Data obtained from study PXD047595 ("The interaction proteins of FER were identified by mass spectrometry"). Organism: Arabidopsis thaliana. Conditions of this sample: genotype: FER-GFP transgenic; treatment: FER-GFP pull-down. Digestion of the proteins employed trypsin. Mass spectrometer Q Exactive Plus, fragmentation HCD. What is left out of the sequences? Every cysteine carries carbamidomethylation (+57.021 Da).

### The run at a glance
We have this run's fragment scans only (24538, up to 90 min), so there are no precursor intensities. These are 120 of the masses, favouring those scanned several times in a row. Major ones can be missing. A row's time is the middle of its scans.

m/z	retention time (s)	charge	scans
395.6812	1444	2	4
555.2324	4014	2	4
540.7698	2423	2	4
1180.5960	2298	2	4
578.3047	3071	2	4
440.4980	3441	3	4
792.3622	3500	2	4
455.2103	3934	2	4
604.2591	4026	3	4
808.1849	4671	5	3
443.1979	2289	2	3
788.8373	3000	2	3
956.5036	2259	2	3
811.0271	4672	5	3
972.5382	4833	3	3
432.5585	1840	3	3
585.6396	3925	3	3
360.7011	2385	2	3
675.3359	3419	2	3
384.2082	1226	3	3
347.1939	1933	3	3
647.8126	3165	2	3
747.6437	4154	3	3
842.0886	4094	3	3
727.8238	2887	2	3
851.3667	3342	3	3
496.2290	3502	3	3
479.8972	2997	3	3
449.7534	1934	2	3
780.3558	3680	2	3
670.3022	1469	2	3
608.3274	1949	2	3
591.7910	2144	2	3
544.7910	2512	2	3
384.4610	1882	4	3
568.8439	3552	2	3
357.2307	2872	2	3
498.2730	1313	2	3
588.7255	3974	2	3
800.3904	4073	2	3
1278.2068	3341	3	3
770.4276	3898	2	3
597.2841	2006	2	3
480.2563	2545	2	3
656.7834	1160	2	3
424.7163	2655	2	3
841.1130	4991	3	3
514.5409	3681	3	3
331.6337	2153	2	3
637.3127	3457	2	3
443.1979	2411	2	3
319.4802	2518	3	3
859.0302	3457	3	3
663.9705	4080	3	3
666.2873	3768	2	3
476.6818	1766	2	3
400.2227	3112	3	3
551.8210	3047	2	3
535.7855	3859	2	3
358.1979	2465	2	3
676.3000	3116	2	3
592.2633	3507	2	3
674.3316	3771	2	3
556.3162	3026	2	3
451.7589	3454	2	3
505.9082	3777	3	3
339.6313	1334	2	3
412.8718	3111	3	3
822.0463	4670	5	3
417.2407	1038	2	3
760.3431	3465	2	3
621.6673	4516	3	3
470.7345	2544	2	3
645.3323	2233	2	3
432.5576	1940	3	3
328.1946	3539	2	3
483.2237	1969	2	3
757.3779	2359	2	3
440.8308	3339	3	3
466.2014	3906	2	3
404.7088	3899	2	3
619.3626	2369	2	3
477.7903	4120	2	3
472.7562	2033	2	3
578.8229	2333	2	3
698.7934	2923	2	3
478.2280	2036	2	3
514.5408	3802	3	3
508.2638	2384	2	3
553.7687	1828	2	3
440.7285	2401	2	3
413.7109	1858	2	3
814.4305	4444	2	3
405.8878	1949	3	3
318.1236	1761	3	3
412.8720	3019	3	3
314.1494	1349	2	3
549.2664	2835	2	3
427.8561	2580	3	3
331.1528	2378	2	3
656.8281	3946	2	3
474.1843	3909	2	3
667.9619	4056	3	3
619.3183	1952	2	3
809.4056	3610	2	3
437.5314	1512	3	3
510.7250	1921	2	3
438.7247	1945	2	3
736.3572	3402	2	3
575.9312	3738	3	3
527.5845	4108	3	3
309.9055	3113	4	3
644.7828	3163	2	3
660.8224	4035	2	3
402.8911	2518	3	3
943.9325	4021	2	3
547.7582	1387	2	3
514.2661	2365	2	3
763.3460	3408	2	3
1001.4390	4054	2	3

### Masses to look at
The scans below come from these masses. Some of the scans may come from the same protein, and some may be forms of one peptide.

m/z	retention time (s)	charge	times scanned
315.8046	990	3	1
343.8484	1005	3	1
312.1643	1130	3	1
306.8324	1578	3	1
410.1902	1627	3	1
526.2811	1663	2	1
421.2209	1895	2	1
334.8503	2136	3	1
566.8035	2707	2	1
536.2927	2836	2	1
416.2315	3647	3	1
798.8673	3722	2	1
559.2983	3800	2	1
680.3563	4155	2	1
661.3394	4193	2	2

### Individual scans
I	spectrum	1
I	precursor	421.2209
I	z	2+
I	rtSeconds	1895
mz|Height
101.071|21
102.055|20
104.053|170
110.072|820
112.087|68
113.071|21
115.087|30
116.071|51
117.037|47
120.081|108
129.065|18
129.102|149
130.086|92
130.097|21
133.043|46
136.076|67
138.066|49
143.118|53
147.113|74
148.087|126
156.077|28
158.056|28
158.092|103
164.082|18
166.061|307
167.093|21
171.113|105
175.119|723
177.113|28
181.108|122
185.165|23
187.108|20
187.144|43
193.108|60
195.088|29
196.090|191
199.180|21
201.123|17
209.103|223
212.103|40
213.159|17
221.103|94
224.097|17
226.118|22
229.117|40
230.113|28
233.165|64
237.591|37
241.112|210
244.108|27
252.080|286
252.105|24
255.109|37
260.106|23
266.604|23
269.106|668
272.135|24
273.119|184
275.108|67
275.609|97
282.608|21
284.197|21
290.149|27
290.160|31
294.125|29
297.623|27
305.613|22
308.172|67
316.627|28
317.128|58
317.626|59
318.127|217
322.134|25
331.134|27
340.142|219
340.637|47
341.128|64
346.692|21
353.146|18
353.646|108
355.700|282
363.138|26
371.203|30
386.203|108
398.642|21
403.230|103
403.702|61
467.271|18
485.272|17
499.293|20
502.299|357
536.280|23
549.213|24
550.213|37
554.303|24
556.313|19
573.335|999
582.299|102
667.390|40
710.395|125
Possible peptides:
1) HMAVLDR (40%)
2) HMVALDR (20%)
Annotated peaks, taking the likeliest candidate:
104.053,Imm-M
110.072,Imm-H
112.087,Imm-R-NH3
143.118,AV-CO internal
158.092,y1-NH3
171.113,AV internal
175.119,y1
185.165,VL-CO internal
201.123,LD-CO internal
213.159,VL internal
229.117,LD internal
241.112,a2
269.106,b2
272.135,y2-H2O
273.119,y2-NH3
284.197,AVL internal
290.149,y2
322.134,b3-H2O
340.142,b3
386.203,y3-NH3
403.230,y3
485.272,y4-NH3
502.299,y4
556.313,y5-NH3
573.335,y5

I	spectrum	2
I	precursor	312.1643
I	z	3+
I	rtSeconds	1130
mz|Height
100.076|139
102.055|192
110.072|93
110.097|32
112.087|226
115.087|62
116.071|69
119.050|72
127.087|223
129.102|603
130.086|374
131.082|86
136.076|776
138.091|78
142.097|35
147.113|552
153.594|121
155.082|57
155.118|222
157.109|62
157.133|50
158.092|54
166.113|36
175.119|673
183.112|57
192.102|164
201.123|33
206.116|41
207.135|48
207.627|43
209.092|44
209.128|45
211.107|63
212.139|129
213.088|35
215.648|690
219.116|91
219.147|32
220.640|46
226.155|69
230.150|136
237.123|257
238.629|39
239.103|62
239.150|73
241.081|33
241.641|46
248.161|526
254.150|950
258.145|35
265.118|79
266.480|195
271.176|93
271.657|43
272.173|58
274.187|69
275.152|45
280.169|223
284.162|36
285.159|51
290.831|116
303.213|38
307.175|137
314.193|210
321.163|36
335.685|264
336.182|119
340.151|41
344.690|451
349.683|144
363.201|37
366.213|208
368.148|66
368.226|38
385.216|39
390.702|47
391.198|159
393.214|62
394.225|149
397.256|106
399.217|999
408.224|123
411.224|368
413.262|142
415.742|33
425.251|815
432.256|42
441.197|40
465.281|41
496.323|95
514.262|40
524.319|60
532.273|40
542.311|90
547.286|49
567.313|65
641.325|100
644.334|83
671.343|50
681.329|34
Possible peptides:
1) M[+15.9949]VEEVRR (99%)
Protein: Pyrophosphate-energized vacuolar membrane proton pump 1 (AVP1, P31414)
Annotated peaks:
102.055,Imm-E
112.087,Imm-R-NH3
157.109,y1-H2O
158.092,y1-NH3
166.113,y2++
175.119,y1
183.112,b2-CH4SO
207.135,y3-NH3++
215.648,y3++
219.116,a2
271.657,y4-NH3++
280.169,y4++
290.831,precursor-CH4SO+++
314.193,y2-NH3
335.685,y5-H2O++
344.690,y5++
385.216,y6-H2O++
394.225,y6++
413.262,y3-NH3
441.197,b4-CH4SO
514.262,EEVR internal
671.343,y5-NH3

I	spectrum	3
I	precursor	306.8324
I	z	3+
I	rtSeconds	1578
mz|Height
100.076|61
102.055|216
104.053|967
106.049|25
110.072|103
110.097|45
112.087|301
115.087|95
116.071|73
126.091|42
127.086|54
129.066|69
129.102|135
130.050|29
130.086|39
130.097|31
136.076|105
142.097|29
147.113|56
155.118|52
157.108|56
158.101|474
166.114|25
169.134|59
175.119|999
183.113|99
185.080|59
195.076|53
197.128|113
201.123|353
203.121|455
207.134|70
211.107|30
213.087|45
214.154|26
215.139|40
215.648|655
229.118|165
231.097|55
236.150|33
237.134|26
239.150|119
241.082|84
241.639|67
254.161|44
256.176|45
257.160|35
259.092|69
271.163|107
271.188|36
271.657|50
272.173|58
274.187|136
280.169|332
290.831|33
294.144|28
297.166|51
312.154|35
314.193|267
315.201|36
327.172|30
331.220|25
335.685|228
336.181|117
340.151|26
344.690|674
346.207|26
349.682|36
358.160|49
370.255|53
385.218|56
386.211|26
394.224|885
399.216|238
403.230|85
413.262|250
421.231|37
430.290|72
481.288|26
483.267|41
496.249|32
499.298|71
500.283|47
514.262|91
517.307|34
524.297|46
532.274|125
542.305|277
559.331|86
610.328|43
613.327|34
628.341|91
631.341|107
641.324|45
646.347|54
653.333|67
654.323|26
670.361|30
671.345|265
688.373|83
Compared with scan 2, this peptide measures about 16.00 Da lighter. Shared peaks include that scan's y1, y2++, y3++, y4++, y5++ and y6++.
Possible peptides:
1) MVEEVRR (99%)
Protein: Pyrophosphate-energized vacuolar membrane proton pump 1 (AVP1, P31414)
Annotated peaks:
102.055,Imm-E
104.053,Imm-M
112.087,Imm-R-NH3
157.108,y1-H2O
166.114,y2++
175.119,y1
201.123,VE-CO internal
203.121,a2
207.134,y3-NH3++
211.107,VE-H2O internal
215.648,y3++
229.118,VE internal
231.097,EE-CO internal
241.082,EE-H2O internal
256.176,VR internal
259.092,EE internal
271.163,y4-H2O++
271.657,y4-NH3++
280.169,y4++
314.193,y2-NH3
331.220,y2
335.685,y5-H2O++
340.151,VEE-H2O internal
344.690,y5++
358.160,VEE internal
385.218,y6-H2O++
394.224,y6++
413.262,y3-NH3
430.290,y3
514.262,EEVR internal
542.305,y4-NH3
559.331,y4
670.361,y5-H2O
671.345,y5-NH3
688.373,y5

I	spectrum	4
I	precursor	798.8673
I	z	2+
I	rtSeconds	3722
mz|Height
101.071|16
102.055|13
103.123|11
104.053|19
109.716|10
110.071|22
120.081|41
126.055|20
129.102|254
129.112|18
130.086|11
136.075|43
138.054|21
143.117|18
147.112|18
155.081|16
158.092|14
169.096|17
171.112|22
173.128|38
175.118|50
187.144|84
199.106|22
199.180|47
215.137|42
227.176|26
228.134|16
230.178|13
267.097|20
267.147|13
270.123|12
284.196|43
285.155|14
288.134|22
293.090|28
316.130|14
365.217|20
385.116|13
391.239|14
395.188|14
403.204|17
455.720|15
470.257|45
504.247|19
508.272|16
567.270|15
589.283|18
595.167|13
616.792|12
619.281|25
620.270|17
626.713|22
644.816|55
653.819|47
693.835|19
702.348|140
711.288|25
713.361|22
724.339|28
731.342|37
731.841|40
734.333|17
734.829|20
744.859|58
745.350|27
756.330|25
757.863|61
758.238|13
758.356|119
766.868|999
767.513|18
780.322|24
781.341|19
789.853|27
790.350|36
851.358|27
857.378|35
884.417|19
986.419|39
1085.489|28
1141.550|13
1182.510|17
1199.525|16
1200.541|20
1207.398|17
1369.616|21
Possible peptides: not identified

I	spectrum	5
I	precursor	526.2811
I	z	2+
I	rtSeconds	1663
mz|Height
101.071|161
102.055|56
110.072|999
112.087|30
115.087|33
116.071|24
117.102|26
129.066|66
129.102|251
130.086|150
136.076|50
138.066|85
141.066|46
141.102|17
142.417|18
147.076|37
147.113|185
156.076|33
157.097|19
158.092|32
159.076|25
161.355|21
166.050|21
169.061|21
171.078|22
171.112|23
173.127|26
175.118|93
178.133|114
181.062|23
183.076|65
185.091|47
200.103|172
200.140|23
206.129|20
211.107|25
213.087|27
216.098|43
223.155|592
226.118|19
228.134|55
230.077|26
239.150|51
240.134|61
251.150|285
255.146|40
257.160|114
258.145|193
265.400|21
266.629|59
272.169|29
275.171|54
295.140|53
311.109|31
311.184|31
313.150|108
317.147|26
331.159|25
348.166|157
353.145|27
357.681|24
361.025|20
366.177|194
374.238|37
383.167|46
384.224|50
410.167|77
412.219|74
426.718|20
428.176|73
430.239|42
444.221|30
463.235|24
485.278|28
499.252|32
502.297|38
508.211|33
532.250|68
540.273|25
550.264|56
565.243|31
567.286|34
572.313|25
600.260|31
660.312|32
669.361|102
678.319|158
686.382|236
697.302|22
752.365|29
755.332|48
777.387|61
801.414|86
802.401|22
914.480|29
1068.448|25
Possible peptides:
1) HIDPSQVQK (99%)
Protein: ATP synthase subunit delta', mitochondrial (At5g47030, Q96252)
Annotated peaks:
101.071,Imm-Q
110.072,Imm-H
129.102,y1-H2O
130.086,y1-NH3
147.113,y1
157.097,PS-CO internal
185.091,PS internal
200.140,QV-CO internal
213.087,DP internal
216.098,SQ internal
223.155,a2
228.134,QV internal
251.150,b2
257.160,y2-H2O
258.145,y2-NH3
266.629,b5-H2O++
275.171,y2
295.140,PSQ-H2O internal
313.150,PSQ internal
348.166,b3-H2O
366.177,b3
374.238,y3
412.219,PSQV internal
428.176,DPSQ internal
444.221,b8-H2O++
463.235,b4
502.297,y4
532.250,b5-H2O
540.273,PSQVQ internal
550.264,b5
660.312,b6-H2O
669.361,y6-NH3
678.319,b6
686.382,y6
777.387,b7
801.414,y7

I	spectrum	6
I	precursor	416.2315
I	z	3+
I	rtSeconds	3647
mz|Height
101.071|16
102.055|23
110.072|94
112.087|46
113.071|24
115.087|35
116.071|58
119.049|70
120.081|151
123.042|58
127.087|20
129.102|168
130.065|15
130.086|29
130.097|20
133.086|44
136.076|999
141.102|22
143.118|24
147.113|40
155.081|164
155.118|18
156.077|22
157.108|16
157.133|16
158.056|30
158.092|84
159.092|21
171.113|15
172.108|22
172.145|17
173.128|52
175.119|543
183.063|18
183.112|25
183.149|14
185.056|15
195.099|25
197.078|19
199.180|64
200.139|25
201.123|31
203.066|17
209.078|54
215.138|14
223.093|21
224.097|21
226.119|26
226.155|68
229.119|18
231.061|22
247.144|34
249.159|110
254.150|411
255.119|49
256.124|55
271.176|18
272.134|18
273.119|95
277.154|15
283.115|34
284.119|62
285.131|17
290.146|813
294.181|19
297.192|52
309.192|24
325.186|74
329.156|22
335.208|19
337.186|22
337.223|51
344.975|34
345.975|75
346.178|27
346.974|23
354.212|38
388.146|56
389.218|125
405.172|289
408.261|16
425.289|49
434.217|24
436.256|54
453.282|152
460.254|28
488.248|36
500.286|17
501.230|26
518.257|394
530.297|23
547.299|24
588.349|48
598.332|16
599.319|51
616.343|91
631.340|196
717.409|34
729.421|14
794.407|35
Possible peptides:
1) KAPGVYIIDDR (99%)
Protein: aspartate-semialdehyde dehydrogenase (AT9943_LOCUS1275, A0A7G2DQT5)
Annotated peaks:
112.087,Imm-R-NH3
127.087,PG-CO internal
136.076,Imm-Y
155.081,PG internal
157.108,y1-H2O
158.092,y1-NH3
172.145,a2
175.119,y1
183.112,b2-NH3
200.139,b2
201.123,ID-CO internal
203.066,DD-CO internal
226.119,APG internal
229.119,ID internal
231.061,DD internal
249.159,YI-CO internal
254.150,PGV internal
272.134,y2-H2O
273.119,y2-NH3
277.154,YI internal
290.146,y2
297.192,b3
325.186,APGV internal
337.186,b4-NH3
354.212,b4
388.146,y3-NH3
405.172,y3
425.289,a5
436.256,b5-NH3
453.282,b5
501.230,y4-NH3
518.257,y4
530.297,PGVYI internal
588.349,a6
598.332,b6-H2O
599.319,b6-NH3
616.343,b6
631.340,y5
794.407,y6

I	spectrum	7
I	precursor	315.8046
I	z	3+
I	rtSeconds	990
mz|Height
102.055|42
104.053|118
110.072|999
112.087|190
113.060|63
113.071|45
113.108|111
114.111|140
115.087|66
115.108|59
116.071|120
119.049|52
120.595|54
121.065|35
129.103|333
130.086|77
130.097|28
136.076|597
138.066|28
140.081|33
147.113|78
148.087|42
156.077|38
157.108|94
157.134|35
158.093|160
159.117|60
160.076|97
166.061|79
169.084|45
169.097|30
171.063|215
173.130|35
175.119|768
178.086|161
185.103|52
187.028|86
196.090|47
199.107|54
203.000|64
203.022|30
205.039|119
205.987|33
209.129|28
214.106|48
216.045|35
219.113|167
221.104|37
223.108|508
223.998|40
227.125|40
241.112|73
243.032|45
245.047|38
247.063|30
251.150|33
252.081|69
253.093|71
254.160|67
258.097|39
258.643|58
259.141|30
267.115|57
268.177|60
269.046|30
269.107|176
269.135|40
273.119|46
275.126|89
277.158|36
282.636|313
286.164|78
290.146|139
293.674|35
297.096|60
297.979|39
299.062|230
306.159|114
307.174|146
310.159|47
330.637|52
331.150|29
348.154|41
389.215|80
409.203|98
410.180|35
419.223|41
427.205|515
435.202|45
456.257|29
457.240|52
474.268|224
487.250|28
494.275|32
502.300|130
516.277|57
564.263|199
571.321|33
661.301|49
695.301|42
Possible peptides:
1) SYMHHDR (98%)
Protein: MDIS1-interacting receptor like kinase 2 (MIK2, Q8VZG8) (or a close relative)
Annotated peaks:
104.053,Imm-M
110.072,Imm-H
112.087,Imm-R-NH3
136.076,Imm-Y
157.108,y1-H2O
158.093,y1-NH3
175.119,y1
214.106,y3++
223.108,a2
241.112,MH-CO internal
253.093,HD internal
269.107,MH internal
273.119,y2-NH3
275.126,HH internal
282.636,y4++
290.146,y2
348.154,y5++
410.180,y3-NH3
427.205,y3
564.263,y4
695.301,y5

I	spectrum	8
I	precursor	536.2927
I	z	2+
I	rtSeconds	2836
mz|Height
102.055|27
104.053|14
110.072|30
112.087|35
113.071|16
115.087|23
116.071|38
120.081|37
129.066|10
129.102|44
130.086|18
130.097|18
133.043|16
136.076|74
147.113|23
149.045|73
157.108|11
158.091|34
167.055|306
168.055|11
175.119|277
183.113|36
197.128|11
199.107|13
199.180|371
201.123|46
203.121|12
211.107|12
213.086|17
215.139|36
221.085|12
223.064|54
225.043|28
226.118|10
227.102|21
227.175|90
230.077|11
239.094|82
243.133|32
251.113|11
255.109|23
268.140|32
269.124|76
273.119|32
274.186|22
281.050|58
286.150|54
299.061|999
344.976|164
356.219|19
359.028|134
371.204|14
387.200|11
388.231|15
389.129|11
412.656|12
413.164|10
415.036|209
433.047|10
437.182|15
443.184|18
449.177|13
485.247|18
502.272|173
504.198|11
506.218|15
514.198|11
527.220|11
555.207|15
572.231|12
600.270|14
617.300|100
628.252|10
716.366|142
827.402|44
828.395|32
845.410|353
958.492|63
Possible peptides:
1) IIEVDNNVR (99%)
Protein: Translocon Sec61/SecY plug domain-containing protein (AN1_LOCUS2975, A0A654EF34)
Annotated peaks:
102.055,Imm-E
112.087,Imm-R-NH3
157.108,y1-H2O
158.091,y1-NH3
175.119,y1
199.180,a2
227.175,b2
274.186,y2
356.219,b3
371.204,y3-NH3
388.231,y3
485.247,y4-NH3
502.272,y4
600.270,y5-NH3
617.300,y5
716.366,y6
827.402,y7-H2O
845.410,y7
958.492,y8

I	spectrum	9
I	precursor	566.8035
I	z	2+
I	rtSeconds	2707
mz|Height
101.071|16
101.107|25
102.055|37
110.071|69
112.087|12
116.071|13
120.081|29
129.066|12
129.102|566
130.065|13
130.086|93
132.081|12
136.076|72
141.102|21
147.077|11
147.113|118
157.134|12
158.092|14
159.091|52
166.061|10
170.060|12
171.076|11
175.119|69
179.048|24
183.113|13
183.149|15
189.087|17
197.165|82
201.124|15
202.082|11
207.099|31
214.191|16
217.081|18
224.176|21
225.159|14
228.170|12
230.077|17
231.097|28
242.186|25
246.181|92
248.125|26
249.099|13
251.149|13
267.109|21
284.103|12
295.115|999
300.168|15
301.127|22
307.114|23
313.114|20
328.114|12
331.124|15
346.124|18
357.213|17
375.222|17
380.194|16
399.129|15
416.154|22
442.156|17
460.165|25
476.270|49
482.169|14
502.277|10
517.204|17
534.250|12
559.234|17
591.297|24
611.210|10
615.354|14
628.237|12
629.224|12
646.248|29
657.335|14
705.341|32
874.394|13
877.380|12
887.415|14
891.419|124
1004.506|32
Possible peptides:
1) KIWNDTEVK (99%)
Protein: aspartate-semialdehyde dehydrogenase (AT9943_LOCUS1275, A0A7G2DQT5)
Annotated peaks:
101.107,a1
102.055,Imm-E
129.102,y1-H2O
130.086,y1-NH3
147.113,y1
159.091,Imm-W
214.191,a2
224.176,b2-H2O
225.159,b2-NH3
228.170,y2-H2O
242.186,b2
246.181,y2
313.114,NDT-H2O internal
328.114,DTE-H2O internal
331.124,NDT internal
346.124,DTE internal
357.213,y3-H2O
375.222,y3
416.154,WND internal
460.165,NDTE internal
476.270,y4
517.204,WNDT internal
591.297,y5
657.335,b5
705.341,y6
874.394,y7-NH3
891.419,y7
1004.506,y8

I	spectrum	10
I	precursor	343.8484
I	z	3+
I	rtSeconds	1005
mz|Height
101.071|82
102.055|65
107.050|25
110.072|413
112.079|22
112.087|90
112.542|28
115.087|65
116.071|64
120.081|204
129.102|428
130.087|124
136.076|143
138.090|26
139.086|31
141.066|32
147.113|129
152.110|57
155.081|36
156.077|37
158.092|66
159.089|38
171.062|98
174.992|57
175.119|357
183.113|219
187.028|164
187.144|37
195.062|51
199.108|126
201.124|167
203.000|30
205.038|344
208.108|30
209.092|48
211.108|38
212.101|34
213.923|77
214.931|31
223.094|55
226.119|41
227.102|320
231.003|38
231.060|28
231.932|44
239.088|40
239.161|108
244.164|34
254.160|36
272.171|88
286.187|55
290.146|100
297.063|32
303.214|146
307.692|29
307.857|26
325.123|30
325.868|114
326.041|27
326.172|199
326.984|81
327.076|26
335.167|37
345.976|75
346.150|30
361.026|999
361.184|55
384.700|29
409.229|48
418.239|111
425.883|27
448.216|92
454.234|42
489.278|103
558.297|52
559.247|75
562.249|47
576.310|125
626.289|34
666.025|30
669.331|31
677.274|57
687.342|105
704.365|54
Possible peptides:
1) PEVQSADRK (99%)
Protein: Translocon Sec61/SecY plug domain-containing protein (AN1_LOCUS2975, A0A654EF34)
Annotated peaks:
101.071,Imm-Q
102.055,Imm-E
112.087,Imm-R-NH3
129.102,y1-H2O
130.087,y1-NH3
147.113,y1
152.110,y2++
199.108,a2
209.092,b2-H2O
227.102,b2
286.187,y2-NH3
303.214,y2
326.172,b3
418.239,y3
454.234,b4
489.278,y4
558.297,y5-H2O
576.310,y5
687.342,y6-NH3
704.365,y6

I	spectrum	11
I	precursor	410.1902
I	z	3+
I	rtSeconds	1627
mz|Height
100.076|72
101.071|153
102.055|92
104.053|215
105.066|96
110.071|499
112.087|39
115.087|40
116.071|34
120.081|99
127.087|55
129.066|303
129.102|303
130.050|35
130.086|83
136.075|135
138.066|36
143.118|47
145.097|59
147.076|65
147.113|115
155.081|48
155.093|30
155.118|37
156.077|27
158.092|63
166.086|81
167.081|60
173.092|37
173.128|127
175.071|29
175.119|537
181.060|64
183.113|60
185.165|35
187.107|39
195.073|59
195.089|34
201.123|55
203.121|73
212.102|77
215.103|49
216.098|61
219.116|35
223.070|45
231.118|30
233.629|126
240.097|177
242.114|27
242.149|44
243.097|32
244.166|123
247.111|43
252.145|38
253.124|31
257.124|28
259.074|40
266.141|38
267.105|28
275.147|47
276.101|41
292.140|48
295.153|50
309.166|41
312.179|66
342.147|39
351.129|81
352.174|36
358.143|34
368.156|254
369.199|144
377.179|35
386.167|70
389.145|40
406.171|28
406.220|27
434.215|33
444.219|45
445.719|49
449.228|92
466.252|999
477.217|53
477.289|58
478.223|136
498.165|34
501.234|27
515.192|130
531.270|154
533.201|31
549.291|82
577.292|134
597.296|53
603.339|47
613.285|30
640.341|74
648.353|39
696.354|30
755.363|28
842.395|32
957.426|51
Possible peptides:
1) EQQM[+15.9949]VMPGHR (99%)
Protein: Translocon Sec61/SecY plug domain-containing protein (AN1_LOCUS2975, A0A654EF34)
Annotated peaks:
101.071,Imm-Q
102.055,a1
104.053,Imm-M
110.071,Imm-H
112.087,Imm-R-NH3
127.087,PG-CO internal
155.081,PG internal
158.092,y1-NH3
175.119,y1
195.089,GH internal
203.121,VM-CO internal
219.116,M[+15.9949]V-CO internal
231.118,VM internal
233.629,y4++
240.097,b2-H2O
247.111,M[+15.9949]V internal
257.124,QQ internal
276.101,QM[+15.9949] internal
292.140,PGH internal
295.153,y2-NH3
312.179,y2
352.174,y3-NH3
368.156,b3-H2O
369.199,y3
386.167,b3
449.228,y4-NH3
466.252,y4
515.192,b4-H2O
533.201,b4
597.296,y5
696.354,y6

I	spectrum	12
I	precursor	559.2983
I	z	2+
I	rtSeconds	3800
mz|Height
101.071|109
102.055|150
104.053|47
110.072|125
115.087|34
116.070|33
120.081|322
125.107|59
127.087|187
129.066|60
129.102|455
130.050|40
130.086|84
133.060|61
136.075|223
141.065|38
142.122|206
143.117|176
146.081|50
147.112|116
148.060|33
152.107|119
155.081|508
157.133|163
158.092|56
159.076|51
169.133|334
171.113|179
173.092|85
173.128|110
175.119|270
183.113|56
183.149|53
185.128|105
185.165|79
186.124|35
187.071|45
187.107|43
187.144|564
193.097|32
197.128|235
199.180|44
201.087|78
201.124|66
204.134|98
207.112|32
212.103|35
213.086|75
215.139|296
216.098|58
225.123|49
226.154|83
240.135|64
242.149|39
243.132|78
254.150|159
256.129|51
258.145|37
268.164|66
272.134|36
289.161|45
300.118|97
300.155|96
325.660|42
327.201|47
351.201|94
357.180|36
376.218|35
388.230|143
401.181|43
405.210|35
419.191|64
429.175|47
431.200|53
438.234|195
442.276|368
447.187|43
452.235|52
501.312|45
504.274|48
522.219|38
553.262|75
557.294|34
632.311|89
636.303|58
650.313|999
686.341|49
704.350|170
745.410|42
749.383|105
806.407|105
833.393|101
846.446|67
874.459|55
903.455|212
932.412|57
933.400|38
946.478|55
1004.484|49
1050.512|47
Possible peptides:
1) LTGPVPDSFGK (99%)
Protein: MDIS1-interacting receptor like kinase 2 (MIK2, Q8VZG8)
Annotated peaks:
120.081,Imm-F
129.102,y1-H2O
130.086,y1-NH3
147.112,y1
186.124,y2-H2O
187.107,y2-NH3
187.144,a2
197.128,b2-H2O
204.134,y2
215.139,b2
254.150,b3-H2O
256.129,TGP internal
300.118,PDS internal
325.660,y6++
351.201,y3
438.234,y4
447.187,PDSF internal
452.235,y9++
553.262,y5
650.313,y6
749.383,y7
903.455,y9

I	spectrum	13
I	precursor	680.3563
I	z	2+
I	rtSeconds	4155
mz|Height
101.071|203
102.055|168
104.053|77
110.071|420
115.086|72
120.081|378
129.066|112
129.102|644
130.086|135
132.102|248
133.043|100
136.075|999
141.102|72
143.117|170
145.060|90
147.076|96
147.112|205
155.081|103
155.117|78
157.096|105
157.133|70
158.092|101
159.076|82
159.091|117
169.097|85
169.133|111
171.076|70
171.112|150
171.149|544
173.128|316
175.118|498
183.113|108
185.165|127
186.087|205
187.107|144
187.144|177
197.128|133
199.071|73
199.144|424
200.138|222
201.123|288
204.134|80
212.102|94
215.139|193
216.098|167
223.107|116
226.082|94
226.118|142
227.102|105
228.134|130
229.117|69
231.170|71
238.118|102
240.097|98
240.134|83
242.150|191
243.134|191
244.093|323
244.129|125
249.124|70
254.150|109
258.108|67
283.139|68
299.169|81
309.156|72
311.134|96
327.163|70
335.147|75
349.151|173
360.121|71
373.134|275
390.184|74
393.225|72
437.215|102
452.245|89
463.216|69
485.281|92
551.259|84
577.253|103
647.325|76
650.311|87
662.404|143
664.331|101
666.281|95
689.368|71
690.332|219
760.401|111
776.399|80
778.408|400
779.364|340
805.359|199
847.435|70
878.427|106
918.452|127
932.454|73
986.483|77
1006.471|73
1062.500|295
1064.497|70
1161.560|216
Possible peptides:
1) VVVGSLDLNQCR (99%)
Protein: GCN5-related N-acetyltransferase 7, chloroplastic (GNAT7, Q94AC8)
Annotated peaks:
101.071,Imm-Q
133.043,Imm-C(cam)
158.092,y1-NH3
171.149,a2
175.118,y1
199.144,b2
335.147,y2
463.216,y3
577.253,y4
690.332,y5
805.359,y6
918.452,y7
1062.500,y9
1161.560,y10

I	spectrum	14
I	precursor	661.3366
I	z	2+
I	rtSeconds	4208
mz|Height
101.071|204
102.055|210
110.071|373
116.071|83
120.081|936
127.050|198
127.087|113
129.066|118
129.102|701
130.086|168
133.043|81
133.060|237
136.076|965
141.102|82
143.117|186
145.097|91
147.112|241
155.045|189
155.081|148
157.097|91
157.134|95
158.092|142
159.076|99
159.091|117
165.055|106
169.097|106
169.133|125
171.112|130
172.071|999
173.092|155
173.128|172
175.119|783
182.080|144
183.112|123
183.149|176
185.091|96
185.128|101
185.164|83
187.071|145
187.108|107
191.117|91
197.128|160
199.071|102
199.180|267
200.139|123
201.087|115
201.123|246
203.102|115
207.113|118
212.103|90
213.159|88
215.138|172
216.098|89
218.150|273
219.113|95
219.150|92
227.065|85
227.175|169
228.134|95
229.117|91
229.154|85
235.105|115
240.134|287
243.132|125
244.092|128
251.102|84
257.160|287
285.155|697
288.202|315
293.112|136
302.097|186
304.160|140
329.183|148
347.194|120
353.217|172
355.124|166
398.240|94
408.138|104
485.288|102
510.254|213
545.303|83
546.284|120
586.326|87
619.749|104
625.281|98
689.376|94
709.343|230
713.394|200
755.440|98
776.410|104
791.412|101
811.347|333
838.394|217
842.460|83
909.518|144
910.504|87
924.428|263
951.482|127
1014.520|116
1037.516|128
Possible peptides:
1) GNILLGEDYEAK (99%)
Protein: MDIS1-interacting receptor like kinase 2 (MIK2, Q8VZG8)
Annotated peaks:
102.055,Imm-E
129.102,y1-H2O
130.086,y1-NH3
136.076,Imm-Y
147.112,y1
155.045,b2-NH3
172.071,b2
200.139,y2-H2O
201.123,y2-NH3
218.150,y2
257.160,a3
285.155,b3
302.097,GED internal
329.183,y3-H2O
347.194,y3
398.240,b4
408.138,EDY internal
510.254,y4
625.281,y5
811.347,y7
924.428,y8
1037.516,y9

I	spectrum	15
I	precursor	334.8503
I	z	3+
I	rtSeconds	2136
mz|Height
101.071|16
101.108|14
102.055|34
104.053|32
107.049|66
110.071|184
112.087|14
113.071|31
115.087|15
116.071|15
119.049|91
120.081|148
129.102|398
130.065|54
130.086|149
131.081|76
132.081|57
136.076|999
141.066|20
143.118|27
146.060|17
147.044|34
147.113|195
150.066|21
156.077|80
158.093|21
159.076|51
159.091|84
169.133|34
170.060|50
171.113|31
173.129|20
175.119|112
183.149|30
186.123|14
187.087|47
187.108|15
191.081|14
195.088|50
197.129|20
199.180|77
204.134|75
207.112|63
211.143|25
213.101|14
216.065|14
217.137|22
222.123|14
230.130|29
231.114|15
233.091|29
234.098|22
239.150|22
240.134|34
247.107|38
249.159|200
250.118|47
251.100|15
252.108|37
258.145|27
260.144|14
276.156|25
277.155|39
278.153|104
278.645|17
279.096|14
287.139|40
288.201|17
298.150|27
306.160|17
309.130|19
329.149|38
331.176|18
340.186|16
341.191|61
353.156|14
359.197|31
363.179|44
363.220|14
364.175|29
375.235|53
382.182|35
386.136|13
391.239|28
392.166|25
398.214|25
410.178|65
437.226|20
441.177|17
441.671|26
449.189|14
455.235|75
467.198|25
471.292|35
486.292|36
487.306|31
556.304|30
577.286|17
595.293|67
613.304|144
Possible peptides:
1) YLIGTGGHGK (99%)
Protein: MDIS1-interacting receptor like kinase 2 (MIK2, Q8VZG8)
Annotated peaks:
101.108,Imm-K
110.071,Imm-H
129.102,y1-H2O
130.086,y1-NH3
131.081,GT-CO internal
136.076,Imm-Y
141.066,GT-H2O internal
143.118,IG-CO internal
147.113,y1
159.076,GT internal
171.113,IG internal
186.123,y2-H2O
187.108,y2-NH3
195.088,GH internal
204.134,y2
249.159,a2
252.108,GGH internal
277.155,b2
278.645,y6++
298.150,y7-H2O++
309.130,GGHG internal
341.191,y3
353.156,TGGH internal
398.214,y4
455.235,y5
595.293,y7-H2O
613.304,y7

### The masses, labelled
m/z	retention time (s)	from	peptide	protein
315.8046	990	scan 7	SYMHHDR	MIK2 (or a close relative)
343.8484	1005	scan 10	PEVQSADRK	Translocon Sec61/SecY plug domain-containing protein (A0A654EF34)
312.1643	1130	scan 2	M[+15.9949]VEEVRR	AVP1
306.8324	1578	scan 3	MVEEVRR	AVP1
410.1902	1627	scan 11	EQQM[+15.9949]VMPGHR	Translocon Sec61/SecY plug domain-containing protein (A0A654EF34)
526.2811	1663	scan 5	HIDPSQVQK	At5g47030
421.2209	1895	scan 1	HMAVLDR (only a guess)	-
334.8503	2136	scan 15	YLIGTGGHGK	MIK2
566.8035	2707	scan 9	KIWNDTEVK	aspartate-semialdehyde dehydrogenase (A0A7G2DQT5)
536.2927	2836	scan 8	IIEVDNNVR	Translocon Sec61/SecY plug domain-containing protein (A0A654EF34)
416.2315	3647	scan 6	KAPGVYIIDDR	aspartate-semialdehyde dehydrogenase (A0A7G2DQT5)
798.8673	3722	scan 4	unknown	-
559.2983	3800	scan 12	LTGPVPDSFGK	MIK2
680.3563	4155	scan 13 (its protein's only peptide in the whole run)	VVVGSLDLNQCR	GNAT7 (rests on one peptide)
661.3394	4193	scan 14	GNILLGEDYEAK	MIK2

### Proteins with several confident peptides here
- Scans 6 and 9: 2 peptides of aspartate-semialdehyde dehydrogenase (AT9943_LOCUS1275, A0A7G2DQT5). These scans cover residues 525-533 and 570-580 of its 639 residues.
- Scans 7, 12, 14 and 15: 4 peptides of MDIS1-interacting receptor like kinase 2 (MIK2, Q8VZG8). These scans cover residues 346-356, 779-788, 891-897 and 909-920 of its 1045 residues. 1 of the peptides could also come from a close relative.
- Scans 8, 10 and 11: 3 peptides of Translocon Sec61/SecY plug domain-containing protein (AN1_LOCUS2975, A0A654EF34). These scans cover residues 19-27, 101-109 and 397-406 of its 475 residues.